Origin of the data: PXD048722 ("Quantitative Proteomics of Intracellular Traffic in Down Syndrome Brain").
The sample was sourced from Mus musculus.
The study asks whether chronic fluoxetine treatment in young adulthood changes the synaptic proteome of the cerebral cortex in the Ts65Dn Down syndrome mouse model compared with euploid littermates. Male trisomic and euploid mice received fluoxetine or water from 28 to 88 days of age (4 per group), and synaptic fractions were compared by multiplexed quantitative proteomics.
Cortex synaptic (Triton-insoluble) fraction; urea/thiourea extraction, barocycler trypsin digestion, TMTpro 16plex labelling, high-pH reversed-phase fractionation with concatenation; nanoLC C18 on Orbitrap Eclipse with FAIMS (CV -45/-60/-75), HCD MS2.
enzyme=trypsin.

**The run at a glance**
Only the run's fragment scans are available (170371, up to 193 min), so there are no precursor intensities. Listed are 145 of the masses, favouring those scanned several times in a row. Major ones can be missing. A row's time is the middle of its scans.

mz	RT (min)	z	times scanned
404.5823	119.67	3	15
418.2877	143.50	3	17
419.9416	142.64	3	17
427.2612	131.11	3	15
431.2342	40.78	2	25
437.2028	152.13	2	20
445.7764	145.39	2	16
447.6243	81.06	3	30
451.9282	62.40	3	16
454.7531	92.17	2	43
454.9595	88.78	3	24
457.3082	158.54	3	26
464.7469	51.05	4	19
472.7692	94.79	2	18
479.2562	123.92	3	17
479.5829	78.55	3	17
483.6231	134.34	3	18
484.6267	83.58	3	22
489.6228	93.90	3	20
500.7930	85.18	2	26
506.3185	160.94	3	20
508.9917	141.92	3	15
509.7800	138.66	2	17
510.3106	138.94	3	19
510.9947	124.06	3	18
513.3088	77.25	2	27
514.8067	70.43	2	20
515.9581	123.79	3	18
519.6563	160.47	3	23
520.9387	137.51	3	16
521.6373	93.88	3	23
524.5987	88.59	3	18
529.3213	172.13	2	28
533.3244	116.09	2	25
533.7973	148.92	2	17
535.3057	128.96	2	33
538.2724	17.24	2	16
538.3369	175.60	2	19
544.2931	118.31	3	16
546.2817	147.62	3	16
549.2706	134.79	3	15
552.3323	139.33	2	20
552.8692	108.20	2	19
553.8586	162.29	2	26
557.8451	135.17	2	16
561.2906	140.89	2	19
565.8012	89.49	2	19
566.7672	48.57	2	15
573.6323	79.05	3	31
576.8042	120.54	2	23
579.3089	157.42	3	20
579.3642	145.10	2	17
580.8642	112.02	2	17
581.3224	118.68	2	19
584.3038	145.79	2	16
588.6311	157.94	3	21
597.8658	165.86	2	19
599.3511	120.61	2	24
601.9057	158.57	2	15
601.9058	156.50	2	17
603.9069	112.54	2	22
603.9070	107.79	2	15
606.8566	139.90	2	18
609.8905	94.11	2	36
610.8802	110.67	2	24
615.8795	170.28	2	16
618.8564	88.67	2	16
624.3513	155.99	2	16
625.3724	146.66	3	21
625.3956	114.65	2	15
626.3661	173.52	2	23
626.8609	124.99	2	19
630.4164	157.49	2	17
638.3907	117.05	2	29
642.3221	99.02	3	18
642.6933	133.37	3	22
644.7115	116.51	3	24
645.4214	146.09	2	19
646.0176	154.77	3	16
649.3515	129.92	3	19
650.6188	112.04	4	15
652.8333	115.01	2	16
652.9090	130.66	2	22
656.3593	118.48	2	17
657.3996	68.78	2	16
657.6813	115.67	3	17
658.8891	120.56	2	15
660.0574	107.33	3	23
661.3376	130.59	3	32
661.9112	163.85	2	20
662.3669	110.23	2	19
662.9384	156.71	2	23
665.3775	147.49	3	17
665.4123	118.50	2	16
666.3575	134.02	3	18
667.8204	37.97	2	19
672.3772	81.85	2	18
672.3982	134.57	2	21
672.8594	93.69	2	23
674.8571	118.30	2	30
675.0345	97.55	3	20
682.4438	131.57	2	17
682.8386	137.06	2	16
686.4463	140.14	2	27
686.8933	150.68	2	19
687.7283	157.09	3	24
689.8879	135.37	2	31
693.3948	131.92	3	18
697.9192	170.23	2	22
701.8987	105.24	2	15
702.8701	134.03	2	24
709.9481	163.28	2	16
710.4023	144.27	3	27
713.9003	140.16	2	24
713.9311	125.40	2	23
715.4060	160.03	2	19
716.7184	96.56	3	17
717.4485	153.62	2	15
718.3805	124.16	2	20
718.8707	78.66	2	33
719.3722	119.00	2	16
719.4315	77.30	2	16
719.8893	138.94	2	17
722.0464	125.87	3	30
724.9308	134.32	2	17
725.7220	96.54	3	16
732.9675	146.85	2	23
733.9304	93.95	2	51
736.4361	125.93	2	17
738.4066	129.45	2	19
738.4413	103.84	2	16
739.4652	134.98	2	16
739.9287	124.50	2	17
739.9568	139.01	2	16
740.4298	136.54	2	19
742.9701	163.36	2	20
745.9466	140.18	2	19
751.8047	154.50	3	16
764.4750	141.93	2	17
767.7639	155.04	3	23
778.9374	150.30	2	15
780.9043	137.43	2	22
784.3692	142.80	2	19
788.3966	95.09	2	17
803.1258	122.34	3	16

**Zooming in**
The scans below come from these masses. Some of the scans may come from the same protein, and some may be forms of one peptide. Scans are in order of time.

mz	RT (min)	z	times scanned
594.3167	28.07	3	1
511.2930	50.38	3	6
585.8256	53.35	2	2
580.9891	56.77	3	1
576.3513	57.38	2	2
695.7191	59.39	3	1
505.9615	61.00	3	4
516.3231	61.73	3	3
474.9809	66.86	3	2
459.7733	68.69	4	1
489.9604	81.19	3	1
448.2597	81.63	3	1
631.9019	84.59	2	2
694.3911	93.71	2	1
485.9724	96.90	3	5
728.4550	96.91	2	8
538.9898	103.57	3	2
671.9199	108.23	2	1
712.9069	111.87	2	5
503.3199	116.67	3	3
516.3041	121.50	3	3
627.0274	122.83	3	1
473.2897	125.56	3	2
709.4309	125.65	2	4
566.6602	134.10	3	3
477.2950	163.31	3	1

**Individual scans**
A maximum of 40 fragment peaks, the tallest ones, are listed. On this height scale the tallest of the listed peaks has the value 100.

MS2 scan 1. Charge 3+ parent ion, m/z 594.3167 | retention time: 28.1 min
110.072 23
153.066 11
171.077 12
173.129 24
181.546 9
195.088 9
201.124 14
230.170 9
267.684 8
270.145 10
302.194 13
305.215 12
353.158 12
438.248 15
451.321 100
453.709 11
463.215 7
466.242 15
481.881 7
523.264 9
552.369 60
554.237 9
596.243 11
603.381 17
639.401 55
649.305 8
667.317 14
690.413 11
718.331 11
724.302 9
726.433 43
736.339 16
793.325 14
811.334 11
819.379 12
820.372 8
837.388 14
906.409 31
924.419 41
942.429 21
Potential peptides:
- ISQHGGSSTSLSSTK(+304.21) | high, 99%
Source protein: Serine/threonine-protein kinase DCLK1 (Dclk1, Q9JLM8)
Assigned peaks:
451.321 → y1
552.369 → y2
639.401 → y3
726.433 → y4
201.124 → b2
466.242 → b4
523.264 → b5
667.317 → b7
942.429 → b10
267.684 → y2-H2O^2+
649.305 → b7-H2O
736.339 → b8-H2O
837.388 → b9-H2O
924.419 → b10-H2O
173.129 → a2
438.248 → a4
195.088 → internal-HG
353.158 → internal-SQH
110.072 → imm. H
305.215 → tag ion

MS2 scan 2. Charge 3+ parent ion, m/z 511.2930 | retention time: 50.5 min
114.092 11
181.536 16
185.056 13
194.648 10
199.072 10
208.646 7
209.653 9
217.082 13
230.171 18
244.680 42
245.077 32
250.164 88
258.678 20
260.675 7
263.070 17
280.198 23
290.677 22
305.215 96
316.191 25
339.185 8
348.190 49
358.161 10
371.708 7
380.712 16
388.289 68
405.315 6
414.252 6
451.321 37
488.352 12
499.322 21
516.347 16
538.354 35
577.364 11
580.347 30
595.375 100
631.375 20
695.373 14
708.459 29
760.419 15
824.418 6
Potential peptides:
- K(+304.21)M(+15.99)DELGSK(+304.21) | medium, 65%
- (+304.21)-KM(+15.99)DELGSK(+304.21) | very low, 30%
Positional isomers that this scan does not fully resolve.
Source protein: Claudin-11 (Cldn11, Q60771)
Assigned peaks for the first candidate:
451.321 → y1
538.354 → y2
595.375 → y3
708.459 → y4
580.347 → b2
290.677 → b2^2+
695.373 → b3
348.190 → b3^2+
824.418 → b4
260.675 → y2-H2O^2+
577.364 → y3-H2O
516.347 → b2-CH4SO
631.375 → b3-CH4SO
339.185 → b3-H2O^2+
760.419 → b4-CH4SO
405.315 → a1
358.161 → internal-DEL
305.215 → tag ion

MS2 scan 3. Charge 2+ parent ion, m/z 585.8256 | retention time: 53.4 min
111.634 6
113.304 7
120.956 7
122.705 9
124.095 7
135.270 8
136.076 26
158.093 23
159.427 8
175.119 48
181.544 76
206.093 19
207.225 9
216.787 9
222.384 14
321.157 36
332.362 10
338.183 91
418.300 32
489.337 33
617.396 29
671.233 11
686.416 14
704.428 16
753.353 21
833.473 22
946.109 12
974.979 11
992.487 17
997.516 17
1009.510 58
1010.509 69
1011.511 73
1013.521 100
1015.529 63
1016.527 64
Potential peptides:
- (+304.21)-LAQSEYR | high, 99%
Source protein: Exocyst complex component 7 (Exoc7, O35250)
Assigned peaks:
175.119 → y1
338.183 → y2
753.353 → y6
418.300 → b1
489.337 → b2
617.396 → b3
704.428 → b4
833.473 → b5
158.093 → y1-NH3
321.157 → y2-NH3
686.416 → b4-H2O
136.076 → imm. Y

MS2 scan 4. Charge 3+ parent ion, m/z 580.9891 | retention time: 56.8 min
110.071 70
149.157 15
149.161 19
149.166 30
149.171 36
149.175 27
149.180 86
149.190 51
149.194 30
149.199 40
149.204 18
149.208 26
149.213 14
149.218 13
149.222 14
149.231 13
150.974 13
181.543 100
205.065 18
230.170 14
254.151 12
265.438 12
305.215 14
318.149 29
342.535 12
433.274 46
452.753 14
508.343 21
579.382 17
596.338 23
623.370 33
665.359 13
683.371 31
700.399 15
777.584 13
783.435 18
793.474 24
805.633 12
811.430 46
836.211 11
Potential peptides:
- (+304.21)-QYSQHGLDGK(+304.21) | high, 99%
Source protein: Exocyst complex component 7 (Exoc7, O35250)
Assigned peaks:
508.343 → y2
623.370 → y3
793.474 → y5
433.274 → b1
596.338 → b2
683.371 → b3
811.430 → b4
665.359 → b3-H2O
783.435 → a4
110.071 → imm. H
305.215 → tag ion

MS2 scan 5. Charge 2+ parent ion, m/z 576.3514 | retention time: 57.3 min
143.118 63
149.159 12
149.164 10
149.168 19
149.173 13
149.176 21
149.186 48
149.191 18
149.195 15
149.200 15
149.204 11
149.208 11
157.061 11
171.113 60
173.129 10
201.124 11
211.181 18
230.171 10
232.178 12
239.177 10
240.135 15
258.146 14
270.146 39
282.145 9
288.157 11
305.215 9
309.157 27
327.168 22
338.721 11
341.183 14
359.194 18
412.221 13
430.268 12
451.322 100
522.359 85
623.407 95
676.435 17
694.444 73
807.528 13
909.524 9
Potential peptides:
- AVSSLATAK(+304.21) | high, 99%
Source protein: Serine/threonine-protein kinase DCLK1 (Dclk1, Q9JLM8)
Assigned peaks:
451.322 → y1
522.359 → y2
623.407 → y3
694.444 → y4
807.528 → y5
171.113 → b2
258.146 → b3
676.435 → y4-H2O
338.721 → y4-H2O^2+
240.135 → b3-H2O
327.168 → b4-H2O
143.118 → a2
173.129 → internal-SL-CO
201.124 → internal-SL
270.146 → internal-SSL-H2O
288.157 → internal-SSL
359.194 → internal-SSLA
305.215 → tag ion

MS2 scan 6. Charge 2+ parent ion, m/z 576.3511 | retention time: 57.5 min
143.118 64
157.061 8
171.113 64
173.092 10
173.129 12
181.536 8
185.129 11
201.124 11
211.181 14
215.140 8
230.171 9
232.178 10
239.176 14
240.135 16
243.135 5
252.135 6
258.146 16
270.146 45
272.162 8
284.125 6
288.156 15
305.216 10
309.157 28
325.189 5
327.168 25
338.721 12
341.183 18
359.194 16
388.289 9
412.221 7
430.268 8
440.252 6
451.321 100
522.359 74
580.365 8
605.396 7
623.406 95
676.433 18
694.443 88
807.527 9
The same precursor as scan 5 and at about the same time. The peaks in common include scan 5's b2, b3, y1, y2, y3, y4 and y5.
Potential peptides:
- AVSSLATAK(+304.21) | high, 99%
Source protein: Serine/threonine-protein kinase DCLK1 (Dclk1, Q9JLM8)
Assigned peaks:
451.321 → y1
522.359 → y2
623.406 → y3
694.443 → y4
807.527 → y5
171.113 → b2
258.146 → b3
605.396 → y3-H2O
676.433 → y4-H2O
338.721 → y4-H2O^2+
240.135 → b3-H2O
327.168 → b4-H2O
440.252 → b5-H2O
143.118 → a2
173.092 → internal-AT
173.129 → internal-SL-CO
185.129 → internal-LA
201.124 → internal-SL
270.146 → internal-SSL-H2O
272.162 → internal-SLA
288.156 → internal-SSL
359.194 → internal-SSLA
305.216 → tag ion

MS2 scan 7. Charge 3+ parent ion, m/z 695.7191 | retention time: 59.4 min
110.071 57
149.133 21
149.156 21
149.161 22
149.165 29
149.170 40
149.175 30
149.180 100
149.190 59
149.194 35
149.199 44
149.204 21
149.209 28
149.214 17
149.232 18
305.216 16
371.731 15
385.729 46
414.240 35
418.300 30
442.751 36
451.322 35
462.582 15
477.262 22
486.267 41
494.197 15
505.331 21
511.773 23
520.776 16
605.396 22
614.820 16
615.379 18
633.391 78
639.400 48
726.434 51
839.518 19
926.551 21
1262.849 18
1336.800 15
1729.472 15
Relative to scan 1, the neutral mass is about 304.21 Da heavier. The peaks in common include scan 1's y1, y3 and y4. Shifted by that mass: that scan's b2 to 505.331.
Potential peptides:
- (+304.21)-ISQHGGSSTSLSSTK(+304.21) | high, 99%
Source protein: Serine/threonine-protein kinase DCLK1 (Dclk1, Q9JLM8)
Assigned peaks:
451.322 → y1
639.400 → y3
726.434 → y4
839.518 → y5
926.551 → y6
418.300 → b1
505.331 → b2
633.391 → b3
385.729 → b4^2+
414.240 → b5^2+
442.751 → b6^2+
486.267 → b7^2+
615.379 → b3-H2O
477.262 → b7-H2O^2+
520.776 → b8-H2O^2+
614.820 → b10-H2O^2+
605.396 → a3
110.071 → imm. H
305.216 → tag ion

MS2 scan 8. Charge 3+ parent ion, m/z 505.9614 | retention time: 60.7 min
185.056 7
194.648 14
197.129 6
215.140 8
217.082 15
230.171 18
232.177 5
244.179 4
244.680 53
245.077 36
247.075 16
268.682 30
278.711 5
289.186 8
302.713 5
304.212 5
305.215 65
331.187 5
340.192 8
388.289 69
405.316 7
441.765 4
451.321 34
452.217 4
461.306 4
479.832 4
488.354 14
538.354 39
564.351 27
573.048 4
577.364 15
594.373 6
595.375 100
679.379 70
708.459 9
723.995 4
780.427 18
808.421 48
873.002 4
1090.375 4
Potential peptides:
- K(+304.21)MDELGSK(+304.21) | fairly high, 90%
Source protein: Claudin-11 (Cldn11, Q60771)
Assigned peaks:
451.321 → y1
538.354 → y2
595.375 → y3
708.459 → y4
564.351 → b2
679.379 → b3
340.192 → b3^2+
808.421 → b4
577.364 → y3-H2O
289.186 → y3-H2O^2+
331.187 → b3-H2O^2+
405.316 → a1
780.427 → a4
217.082 → internal-DE-CO
245.077 → internal-DE
247.075 → internal-MD
305.215 → tag ion

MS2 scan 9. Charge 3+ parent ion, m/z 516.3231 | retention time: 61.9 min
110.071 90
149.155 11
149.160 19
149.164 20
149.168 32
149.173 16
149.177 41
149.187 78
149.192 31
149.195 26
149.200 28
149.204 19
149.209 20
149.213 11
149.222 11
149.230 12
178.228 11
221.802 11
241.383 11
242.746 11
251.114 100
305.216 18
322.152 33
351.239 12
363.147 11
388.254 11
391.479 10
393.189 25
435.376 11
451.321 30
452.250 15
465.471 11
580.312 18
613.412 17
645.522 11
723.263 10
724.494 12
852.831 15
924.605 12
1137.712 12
Potential peptides:
- (+42.01)-AHAAASIK(+304.21)K(+304.21) | fairly high, 95%
Source protein: Isoform 7 of Ankyrin-2 (Ank2, Q8C8R3-7)
Assigned peaks:
451.321 → y1
613.412 → y6^2+
251.114 → b2
322.152 → b3
393.189 → b4
110.071 → imm. H
305.216 → tag ion

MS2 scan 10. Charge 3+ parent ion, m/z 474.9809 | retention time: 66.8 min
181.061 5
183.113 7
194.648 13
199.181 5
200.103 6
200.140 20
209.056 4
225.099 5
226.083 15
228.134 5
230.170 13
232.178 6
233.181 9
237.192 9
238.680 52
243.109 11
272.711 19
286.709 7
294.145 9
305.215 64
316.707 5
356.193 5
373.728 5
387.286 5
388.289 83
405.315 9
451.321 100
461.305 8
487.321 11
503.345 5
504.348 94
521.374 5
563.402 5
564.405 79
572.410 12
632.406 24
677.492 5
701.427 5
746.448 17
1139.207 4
Potential peptides:
- K(+304.21)AQNLLK(+304.21) | medium, 75%
- (+304.21)-KAQNLLK(+304.21) | very low, 5%
Positional isomers that this scan does not fully resolve.
Source protein: Exocyst complex component 7 (Exoc7, O35250), if the peptide is right
Assigned peaks for the first candidate:
451.321 → y1
564.405 → y2
677.492 → y3
504.348 → b2
632.406 → b3
316.707 → b3^2+
746.448 → b4
373.728 → b4^2+
487.321 → b2-NH3
405.315 → a1
200.103 → internal-AQ
200.140 → internal-NL-CO
228.134 → internal-NL
243.109 → internal-QN
356.193 → internal-QNL
305.215 → tag ion

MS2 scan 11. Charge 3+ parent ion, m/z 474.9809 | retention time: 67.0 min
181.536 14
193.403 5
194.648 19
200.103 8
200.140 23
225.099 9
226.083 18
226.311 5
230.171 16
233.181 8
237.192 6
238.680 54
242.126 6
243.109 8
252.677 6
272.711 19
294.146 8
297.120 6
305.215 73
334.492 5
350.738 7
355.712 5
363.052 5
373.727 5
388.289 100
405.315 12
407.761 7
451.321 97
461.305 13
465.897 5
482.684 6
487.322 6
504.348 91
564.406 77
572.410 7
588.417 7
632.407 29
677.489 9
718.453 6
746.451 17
Potential peptides:
- K(+304.21)AQNLLK(+304.21) | medium, 70%
Source protein: Exocyst complex component 7 (Exoc7, O35250), if the peptide is right
Assigned peaks:
451.321 → y1
564.406 → y2
677.489 → y3
504.348 → b2
252.677 → b2^2+
632.407 → b3
746.451 → b4
373.727 → b4^2+
487.322 → b2-NH3
405.315 → a1
718.453 → a4
200.103 → internal-AQ
243.109 → internal-QN
305.215 → tag ion

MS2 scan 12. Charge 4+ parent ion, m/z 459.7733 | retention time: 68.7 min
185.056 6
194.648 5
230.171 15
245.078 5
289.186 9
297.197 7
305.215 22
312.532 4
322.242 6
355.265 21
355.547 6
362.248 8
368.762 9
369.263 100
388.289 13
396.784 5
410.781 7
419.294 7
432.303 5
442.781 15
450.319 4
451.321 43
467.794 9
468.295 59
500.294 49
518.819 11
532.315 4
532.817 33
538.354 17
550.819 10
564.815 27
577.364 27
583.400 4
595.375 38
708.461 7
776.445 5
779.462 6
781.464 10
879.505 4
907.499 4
Relative to scan 8, this peptide measures about 320.20 Da heavier. Recurring here: that scan's y1, y2, y3 and y4. Shifted by that mass, divided by the ion's charge: scan 8's b3^2+ to 500.294.
Potential peptides:
- (+304.21)-K(+304.21)M(+15.99)DELGSK(+304.21) | high, 99%
Source protein: Claudin-11 (Cldn11, Q60771)
Assigned peaks:
451.321 → y1
538.354 → y2
595.375 → y3
708.461 → y4
369.263 → b1^2+
442.781 → b2^2+
500.294 → b3^2+
564.815 → b4^2+
577.364 → y3-H2O
289.186 → y3-H2O^2+
245.078 → internal-DE
305.215 → tag ion

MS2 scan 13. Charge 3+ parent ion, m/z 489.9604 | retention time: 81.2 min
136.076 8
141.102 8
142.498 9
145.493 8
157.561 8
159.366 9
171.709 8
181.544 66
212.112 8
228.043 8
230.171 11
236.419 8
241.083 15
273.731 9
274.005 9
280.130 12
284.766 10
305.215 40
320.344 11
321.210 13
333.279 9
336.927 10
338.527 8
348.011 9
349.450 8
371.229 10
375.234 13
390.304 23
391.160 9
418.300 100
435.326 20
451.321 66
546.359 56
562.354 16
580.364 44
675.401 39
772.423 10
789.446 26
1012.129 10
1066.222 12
Potential peptides:
- (+304.21)-LQENVEK(+304.21) | fairly high, 95%
Source protein: Exocyst complex component 7 (Exoc7, O35250)
Assigned peaks:
451.321 → y1
580.364 → y2
418.300 → b1
546.359 → b2
675.401 → b3
789.446 → b4
562.354 → y2-H2O
772.423 → b4-NH3
390.304 → a1
305.215 → tag ion

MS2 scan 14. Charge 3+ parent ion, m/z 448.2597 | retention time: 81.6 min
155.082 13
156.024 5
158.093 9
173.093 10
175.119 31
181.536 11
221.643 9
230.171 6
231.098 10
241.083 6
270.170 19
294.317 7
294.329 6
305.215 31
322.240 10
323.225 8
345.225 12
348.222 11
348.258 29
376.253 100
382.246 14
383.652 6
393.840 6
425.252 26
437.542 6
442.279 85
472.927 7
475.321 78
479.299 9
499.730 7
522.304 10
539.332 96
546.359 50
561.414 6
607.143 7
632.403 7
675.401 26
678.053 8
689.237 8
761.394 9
Potential peptides:
- (+304.21)-AVAEEPPGLR | high, 99%
Source protein: ATP-binding cassette sub-family F member 1 (Abcf1, Q6P542)
Assigned peaks:
175.119 → y1
345.225 → y3
442.279 → y4
221.643 → y4^2+
539.332 → y5
270.170 → y5^2+
376.253 → b1
475.321 → b2
546.359 → b3
675.401 → b4
158.093 → y1-NH3
425.252 → y4-NH3
522.304 → y5-NH3
348.258 → a1
155.082 → internal-PG
305.215 → tag ion

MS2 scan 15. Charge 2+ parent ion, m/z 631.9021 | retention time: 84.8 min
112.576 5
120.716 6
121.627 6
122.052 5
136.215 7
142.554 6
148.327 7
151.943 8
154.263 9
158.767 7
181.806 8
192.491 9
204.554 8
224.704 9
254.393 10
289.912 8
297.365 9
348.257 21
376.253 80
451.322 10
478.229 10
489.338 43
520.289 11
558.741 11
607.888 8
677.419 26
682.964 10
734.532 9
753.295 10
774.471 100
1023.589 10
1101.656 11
Potential peptides: not identified

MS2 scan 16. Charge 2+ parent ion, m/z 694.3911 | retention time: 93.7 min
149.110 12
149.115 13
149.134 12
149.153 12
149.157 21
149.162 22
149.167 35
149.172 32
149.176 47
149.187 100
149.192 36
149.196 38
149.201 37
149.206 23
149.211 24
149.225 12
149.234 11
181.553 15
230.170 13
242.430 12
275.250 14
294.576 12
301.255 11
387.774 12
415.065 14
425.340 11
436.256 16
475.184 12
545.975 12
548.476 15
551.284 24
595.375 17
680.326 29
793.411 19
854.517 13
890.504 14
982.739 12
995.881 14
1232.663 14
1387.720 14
Compared with scan 8, the neutral mass is about 128.09 Da lighter. Shared peaks include that scan's y3. Shifted by that mass: scan 8's b2 to 436.256 (b1 here), b3 to 551.284 (b2 here), b4 to 680.326 (b3 here).
Potential peptides:
- (+304.21)-MDELGSK(+304.21) | fairly high, 90%
Source protein: Claudin-11 (Cldn11, Q60771)
Assigned peaks:
595.375 → y3
436.256 → b1
551.284 → b2
680.326 → b3
793.411 → b4

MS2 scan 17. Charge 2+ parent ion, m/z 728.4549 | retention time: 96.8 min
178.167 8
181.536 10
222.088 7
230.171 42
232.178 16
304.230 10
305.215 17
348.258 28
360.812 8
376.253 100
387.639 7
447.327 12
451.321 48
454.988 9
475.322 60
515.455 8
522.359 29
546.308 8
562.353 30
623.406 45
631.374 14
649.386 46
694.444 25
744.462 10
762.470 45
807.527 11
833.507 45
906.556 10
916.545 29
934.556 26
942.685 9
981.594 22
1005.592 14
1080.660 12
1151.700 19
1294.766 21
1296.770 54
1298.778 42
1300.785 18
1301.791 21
Against scan 5, the neutral mass is about 304.21 Da heavier. Recurring here: that scan's y1, y2, y3, y4 and y5. Shifted by that mass: that scan's b2 to 475.322, b3 to 562.353.
Potential peptides:
- (+304.21)-AVSSLATAK(+304.21) | high, 99%
Source protein: Serine/threonine-protein kinase DCLK1 (Dclk1, Q9JLM8)
Assigned peaks:
451.321 → y1
522.359 → y2
623.406 → y3
694.444 → y4
807.527 → y5
981.594 → y7
1080.660 → y8
376.253 → b1
475.322 → b2
562.353 → b3
649.386 → b4
762.470 → b5
833.507 → b6
934.556 → b7
1005.592 → b8
631.374 → b4-H2O
744.462 → b5-H2O
916.545 → b7-H2O
348.258 → a1
447.327 → a2
906.556 → a7
305.215 → tag ion

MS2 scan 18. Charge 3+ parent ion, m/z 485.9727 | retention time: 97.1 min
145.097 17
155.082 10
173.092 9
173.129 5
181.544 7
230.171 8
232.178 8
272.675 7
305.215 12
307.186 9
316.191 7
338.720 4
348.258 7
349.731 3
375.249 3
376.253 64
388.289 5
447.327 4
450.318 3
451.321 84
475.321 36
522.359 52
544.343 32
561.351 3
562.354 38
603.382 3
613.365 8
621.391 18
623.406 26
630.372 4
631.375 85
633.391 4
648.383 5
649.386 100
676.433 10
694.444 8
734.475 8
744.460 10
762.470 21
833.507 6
The same neutral mass as scan 17, at another charge and at about the same time. The peaks in common include that scan's b3, b4, b5, b6, y1, y2, y3 and y4.
Potential peptides:
- (+304.21)-AVSSLATAK(+304.21) | high, 99%
Source protein: Serine/threonine-protein kinase DCLK1 (Dclk1, Q9JLM8)
Assigned peaks:
451.321 → y1
522.359 → y2
623.406 → y3
694.444 → y4
376.253 → b1
475.321 → b2
562.354 → b3
649.386 → b4
762.470 → b5
833.507 → b6
676.433 → y4-H2O
338.720 → y4-H2O^2+
544.343 → b3-H2O
631.375 → b4-H2O
744.460 → b5-H2O
348.258 → a1
447.327 → a2
621.391 → a4
734.475 → a5
145.097 → internal-AT-CO
155.082 → internal-AT-H2O
173.092 → internal-AT
305.215 → tag ion

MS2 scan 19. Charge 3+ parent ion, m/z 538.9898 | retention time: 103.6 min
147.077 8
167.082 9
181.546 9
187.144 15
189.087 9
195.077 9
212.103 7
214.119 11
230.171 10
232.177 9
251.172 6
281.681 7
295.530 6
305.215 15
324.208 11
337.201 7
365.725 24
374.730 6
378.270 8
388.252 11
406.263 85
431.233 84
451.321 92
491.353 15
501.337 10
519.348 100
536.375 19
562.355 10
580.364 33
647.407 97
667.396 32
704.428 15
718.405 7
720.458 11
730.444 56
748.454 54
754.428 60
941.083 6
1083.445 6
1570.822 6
Potential peptides:
- (+304.21)-TLQTLSSEK(+304.21) | high, 99%
Source protein: Serine/threonine-protein kinase DCLK1 (Dclk1, Q9JLM8)
Assigned peaks:
451.321 → y1
580.364 → y2
667.396 → y3
754.428 → y4
406.263 → b1
519.348 → b2
647.407 → b3
748.454 → b4
562.355 → y2-H2O
281.681 → y2-H2O^2+
501.337 → b2-H2O
730.444 → b4-H2O
378.270 → a1
491.353 → a2
720.458 → a4
305.215 → tag ion

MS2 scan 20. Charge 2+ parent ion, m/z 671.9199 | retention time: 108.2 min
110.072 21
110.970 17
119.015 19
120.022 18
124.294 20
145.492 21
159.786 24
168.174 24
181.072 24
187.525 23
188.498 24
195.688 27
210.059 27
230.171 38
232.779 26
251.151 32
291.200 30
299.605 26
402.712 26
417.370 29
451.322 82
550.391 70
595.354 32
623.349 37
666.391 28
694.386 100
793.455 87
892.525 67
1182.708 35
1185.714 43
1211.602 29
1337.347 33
Potential peptides:
- (+304.21)-GNFAVVK(+304.21) | fairly high, 90%
Source protein: Serine/threonine-protein kinase DCLK1 (Dclk1, Q9JLM8) (or a close relative)
Assigned peaks:
451.322 → y1
550.391 → y2
623.349 → b3
694.386 → b4
793.455 → b5
892.525 → b6
595.354 → a3
666.391 → a4

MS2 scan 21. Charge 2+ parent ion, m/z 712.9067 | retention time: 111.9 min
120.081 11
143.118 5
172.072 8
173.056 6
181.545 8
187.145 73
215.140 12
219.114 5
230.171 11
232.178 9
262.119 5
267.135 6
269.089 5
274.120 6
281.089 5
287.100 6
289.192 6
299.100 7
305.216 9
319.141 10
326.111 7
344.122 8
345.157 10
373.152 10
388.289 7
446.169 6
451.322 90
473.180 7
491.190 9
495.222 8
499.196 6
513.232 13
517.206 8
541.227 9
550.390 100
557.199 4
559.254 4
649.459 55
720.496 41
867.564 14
Potential peptides:
- TIGDGNFAVVK(+304.21) | high, 99%
Source protein: Serine/threonine-protein kinase DCLK1 (Dclk1, Q9JLM8)
Assigned peaks:
451.322 → y1
550.390 → y2
649.459 → y3
720.496 → y4
867.564 → y5
215.140 → b2
541.227 → b6-NH3
187.145 → a2
172.072 → internal-GN
173.056 → internal-GD
219.114 → internal-FA
262.119 → internal-NF
287.100 → internal-DGN
319.141 → internal-GNF
344.122 → internal-GDGN
120.081 → imm. F
305.216 → tag ion

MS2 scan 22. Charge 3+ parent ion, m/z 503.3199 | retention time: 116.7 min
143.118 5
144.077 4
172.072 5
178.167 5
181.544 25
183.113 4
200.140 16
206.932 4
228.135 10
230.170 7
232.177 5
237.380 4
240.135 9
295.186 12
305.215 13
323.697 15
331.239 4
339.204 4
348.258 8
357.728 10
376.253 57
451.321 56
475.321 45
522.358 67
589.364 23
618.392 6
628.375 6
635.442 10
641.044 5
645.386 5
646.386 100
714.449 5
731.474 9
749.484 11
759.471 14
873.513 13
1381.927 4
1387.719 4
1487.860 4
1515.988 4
Potential peptides:
- (+304.21)-AVNGINLAK(+304.21) | high, 99%
Source protein: Glutamate receptor-interacting protein 1 (Grip1, Q925T6)
Assigned peaks:
451.321 → y1
522.358 → y2
635.442 → y3
749.484 → y4
376.253 → b1
475.321 → b2
589.364 → b3
646.386 → b4
759.471 → b5
873.513 → b6
731.474 → y4-H2O
628.375 → b4-H2O
348.258 → a1
618.392 → a4
144.077 → internal-NG-CO
172.072 → internal-NG
200.140 → internal-IN-CO
228.135 → internal-IN
305.215 → tag ion

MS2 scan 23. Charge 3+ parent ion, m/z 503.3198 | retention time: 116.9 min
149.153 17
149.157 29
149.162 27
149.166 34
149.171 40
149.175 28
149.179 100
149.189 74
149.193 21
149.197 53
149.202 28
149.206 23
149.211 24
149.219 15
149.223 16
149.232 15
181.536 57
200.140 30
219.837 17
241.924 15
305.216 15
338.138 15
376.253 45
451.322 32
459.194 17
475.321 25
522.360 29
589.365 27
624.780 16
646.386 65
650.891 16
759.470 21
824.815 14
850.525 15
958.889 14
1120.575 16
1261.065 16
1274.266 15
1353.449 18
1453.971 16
The same precursor as scan 22 and at about the same time. The peaks in common include scan 22's b1, b2, b3, b4, b5, y1 and y2.
Potential peptides:
- (+304.21)-AVNGINLAK(+304.21) | high, 99%
Source protein: Glutamate receptor-interacting protein 1 (Grip1, Q925T6)
Assigned peaks:
451.322 → y1
522.360 → y2
376.253 → b1
475.321 → b2
589.365 → b3
646.386 → b4
759.470 → b5
305.216 → tag ion

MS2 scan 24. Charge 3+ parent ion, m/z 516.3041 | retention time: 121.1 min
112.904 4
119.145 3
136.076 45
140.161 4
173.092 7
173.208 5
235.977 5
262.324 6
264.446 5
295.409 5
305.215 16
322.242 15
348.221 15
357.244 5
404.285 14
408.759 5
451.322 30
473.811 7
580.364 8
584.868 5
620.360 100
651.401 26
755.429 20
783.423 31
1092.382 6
Potential peptides:
- (+304.21)-VTDYIAEK(+304.21) | high, 99%
Source protein: Exocyst complex component 7 (Exoc7, O35250)
Assigned peaks:
451.322 → y1
580.364 → y2
651.401 → y3
404.285 → b1
620.360 → b3
783.423 → b4
755.429 → a4
136.076 → imm. Y
305.215 → tag ion

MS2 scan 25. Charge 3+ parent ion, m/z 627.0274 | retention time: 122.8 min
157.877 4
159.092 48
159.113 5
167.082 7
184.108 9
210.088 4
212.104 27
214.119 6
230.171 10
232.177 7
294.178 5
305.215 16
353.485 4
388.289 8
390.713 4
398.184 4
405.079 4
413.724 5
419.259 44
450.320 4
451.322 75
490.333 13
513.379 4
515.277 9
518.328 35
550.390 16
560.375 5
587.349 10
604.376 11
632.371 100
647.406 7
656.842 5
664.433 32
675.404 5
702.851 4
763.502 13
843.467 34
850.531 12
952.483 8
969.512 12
Potential peptides:
- (+304.21)-NVNPNWSVNVK(+304.21) | high, 99%
Source protein: Serine/threonine-protein kinase DCLK1 (Dclk1, Q9JLM8) (or a close relative)
Assigned peaks:
451.322 → y1
550.390 → y2
664.433 → y3
763.502 → y4
850.531 → y5
419.259 → b1
518.328 → b2
632.371 → b3
843.467 → b5
647.406 → y3-NH3
490.333 → a2
604.376 → a3
184.108 → internal-NP-CO
212.104 → internal-NP
214.119 → internal-VN
398.184 → internal-PNW
159.092 → imm. W
305.215 → tag ion

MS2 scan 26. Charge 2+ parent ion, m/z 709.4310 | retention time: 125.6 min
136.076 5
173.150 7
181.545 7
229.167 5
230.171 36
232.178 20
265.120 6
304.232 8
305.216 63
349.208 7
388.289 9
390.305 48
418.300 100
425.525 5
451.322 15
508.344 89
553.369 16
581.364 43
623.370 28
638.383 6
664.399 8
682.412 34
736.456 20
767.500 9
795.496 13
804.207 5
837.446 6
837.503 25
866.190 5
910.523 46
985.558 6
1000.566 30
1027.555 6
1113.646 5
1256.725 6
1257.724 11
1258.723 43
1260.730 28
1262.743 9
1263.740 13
Potential peptides:
- (+304.21)-LYTLDGK(+304.21) | high, 99%
Source protein: Serine/threonine-protein kinase DCLK1 (Dclk1, Q9JLM8) (or a close relative)
Assigned peaks:
451.322 → y1
508.344 → y2
623.370 → y3
736.456 → y4
837.503 → y5
1000.566 → y6
418.300 → b1
581.364 → b2
682.412 → b3
795.496 → b4
910.523 → b5
664.399 → b3-H2O
390.305 → a1
553.369 → a2
767.500 → a4
265.120 → internal-YT
136.076 → imm. Y
305.216 → tag ion

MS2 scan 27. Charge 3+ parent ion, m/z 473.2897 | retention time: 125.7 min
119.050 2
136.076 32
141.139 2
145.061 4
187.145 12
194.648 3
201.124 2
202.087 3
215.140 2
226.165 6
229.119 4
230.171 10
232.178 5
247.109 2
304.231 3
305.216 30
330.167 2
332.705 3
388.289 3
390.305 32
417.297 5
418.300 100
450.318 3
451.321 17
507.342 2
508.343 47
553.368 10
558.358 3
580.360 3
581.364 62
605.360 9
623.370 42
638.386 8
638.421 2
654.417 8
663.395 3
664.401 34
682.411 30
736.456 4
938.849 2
The same neutral mass as scan 26, at another charge and at about the same time. Recurring here: scan 26's b1, b2, b3, y1, y2, y3 and y4.
Potential peptides:
- (+304.21)-LYTLDGK(+304.21) | high, 99%
Source protein: Serine/threonine-protein kinase DCLK1 (Dclk1, Q9JLM8) (or a close relative)
Assigned peaks:
451.321 → y1
226.165 → y1^2+
508.343 → y2
623.370 → y3
736.456 → y4
418.300 → b1
581.364 → b2
682.411 → b3
605.360 → y3-H2O
664.401 → b3-H2O
390.305 → a1
553.368 → a2
654.417 → a3
187.145 → internal-TL-CO
201.124 → internal-LD-CO
215.140 → internal-TL
229.119 → internal-LD
330.167 → internal-TLD
136.076 → imm. Y
305.216 → tag ion

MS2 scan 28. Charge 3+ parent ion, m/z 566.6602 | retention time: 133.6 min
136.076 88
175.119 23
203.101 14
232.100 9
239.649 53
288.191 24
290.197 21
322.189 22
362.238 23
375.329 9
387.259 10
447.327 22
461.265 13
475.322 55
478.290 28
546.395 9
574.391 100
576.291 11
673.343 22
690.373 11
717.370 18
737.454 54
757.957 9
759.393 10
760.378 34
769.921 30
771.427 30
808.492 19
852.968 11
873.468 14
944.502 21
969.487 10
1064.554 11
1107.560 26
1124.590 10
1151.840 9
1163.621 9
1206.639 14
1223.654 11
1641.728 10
Potential peptides:
- (+304.21)-GIVYAISPDRFR | high, 99%
Source protein: Serine/threonine-protein kinase DCLK1 (Dclk1, Q9JLM8)
Assigned peaks:
175.119 → y1
322.189 → y2
478.290 → y3
239.649 → y3^2+
690.373 → y5
1124.590 → y9
1223.654 → y10
362.238 → b1
475.322 → b2
574.391 → b3
737.454 → b4
808.492 → b5
461.265 → y3-NH3
576.291 → y4-NH3
673.343 → y5-NH3
759.393 → y6-H2O
760.378 → y6-NH3
873.468 → y7-NH3
944.502 → y8-NH3
1107.560 → y9-NH3
1206.639 → y10-NH3
447.327 → a2
546.395 → a3
136.076 → imm. Y

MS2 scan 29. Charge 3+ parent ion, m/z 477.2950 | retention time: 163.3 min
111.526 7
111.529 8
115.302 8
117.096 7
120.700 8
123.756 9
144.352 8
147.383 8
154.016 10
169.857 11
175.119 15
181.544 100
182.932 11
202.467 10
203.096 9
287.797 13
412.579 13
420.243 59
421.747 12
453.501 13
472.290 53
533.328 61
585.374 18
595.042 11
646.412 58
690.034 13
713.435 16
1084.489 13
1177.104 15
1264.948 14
Potential peptides:
- (+304.21)-DLLAQLPSLR | high, 99%
Source protein: Trophoblast glycoprotein (Tpbg, Q9Z0L0)
Assigned peaks:
175.119 → y1
472.290 → y4
585.374 → y5
713.435 → y6
420.243 → b1
533.328 → b2
646.412 → b3

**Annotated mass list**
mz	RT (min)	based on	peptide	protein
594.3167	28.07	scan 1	ISQHGGSSTSLSSTK(+304.21)	Dclk1
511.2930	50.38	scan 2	K(+304.21)M(+15.99)DELGSK(+304.21) (site uncertain)	Cldn11
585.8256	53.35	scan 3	(+304.21)-LAQSEYR	Exoc7
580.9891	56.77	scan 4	(+304.21)-QYSQHGLDGK(+304.21)	Exoc7
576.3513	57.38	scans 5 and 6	AVSSLATAK(+304.21)	Dclk1
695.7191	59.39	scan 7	(+304.21)-ISQHGGSSTSLSSTK(+304.21)	Dclk1
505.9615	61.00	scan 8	K(+304.21)MDELGSK(+304.21)	Cldn11
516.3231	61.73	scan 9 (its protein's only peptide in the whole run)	(+42.01)-AHAAASIK(+304.21)K(+304.21)	Ank2 (rests on one peptide)
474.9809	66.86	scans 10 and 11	K(+304.21)AQNLLK(+304.21) (uncertain)	Exoc7, if the peptide is right
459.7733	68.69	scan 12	(+304.21)-K(+304.21)M(+15.99)DELGSK(+304.21)	Cldn11
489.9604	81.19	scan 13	(+304.21)-LQENVEK(+304.21)	Exoc7
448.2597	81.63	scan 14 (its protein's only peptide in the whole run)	(+304.21)-AVAEEPPGLR	Abcf1 (rests on one peptide)
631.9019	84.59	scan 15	unknown	-
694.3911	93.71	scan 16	(+304.21)-MDELGSK(+304.21)	Cldn11
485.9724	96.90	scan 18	(+304.21)-AVSSLATAK(+304.21)	Dclk1
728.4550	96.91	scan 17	(+304.21)-AVSSLATAK(+304.21)	Dclk1
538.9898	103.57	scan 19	(+304.21)-TLQTLSSEK(+304.21)	Dclk1
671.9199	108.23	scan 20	(+304.21)-GNFAVVK(+304.21)	Dclk1 (or a close relative)
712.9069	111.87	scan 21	TIGDGNFAVVK(+304.21)	Dclk1
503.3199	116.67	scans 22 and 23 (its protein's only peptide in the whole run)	(+304.21)-AVNGINLAK(+304.21)	Grip1 (rests on one peptide)
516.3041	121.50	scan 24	(+304.21)-VTDYIAEK(+304.21)	Exoc7
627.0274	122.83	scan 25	(+304.21)-NVNPNWSVNVK(+304.21)	Dclk1 (or a close relative)
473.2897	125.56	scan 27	(+304.21)-LYTLDGK(+304.21)	Dclk1 (or a close relative)
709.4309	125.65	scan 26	(+304.21)-LYTLDGK(+304.21)	Dclk1 (or a close relative)
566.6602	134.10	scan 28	(+304.21)-GIVYAISPDRFR	Dclk1
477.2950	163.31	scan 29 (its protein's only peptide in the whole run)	(+304.21)-DLLAQLPSLR	Tpbg (rests on one peptide)

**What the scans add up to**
- Scans 1, 5, 6, 7, 17, 18, 19, 20, 21, 25, 26, 27 and 28: 8 peptides of Serine/threonine-protein kinase DCLK1 (Dclk1, Q9JLM8). These scans cover residues 46-54, 71-82, 145-155, 162-170, 234-240, 346-360 and 411-421 of its 756 residues. 3 of the peptides could also come from a close relative.
- Scans 2, 8, 12 and 16: 2 peptides of Claudin-11 (Cldn11, Q60771). These scans cover residues 43-50 of its 207 residues.
- Scans 3, 4, 13 and 24: 4 peptides of Exocyst complex component 7 (Exoc7, O35250). These scans cover residues 73-79, 281-290, 323-329 and 588-595 of its 697 residues. Scans 10 and 11 may belong here too.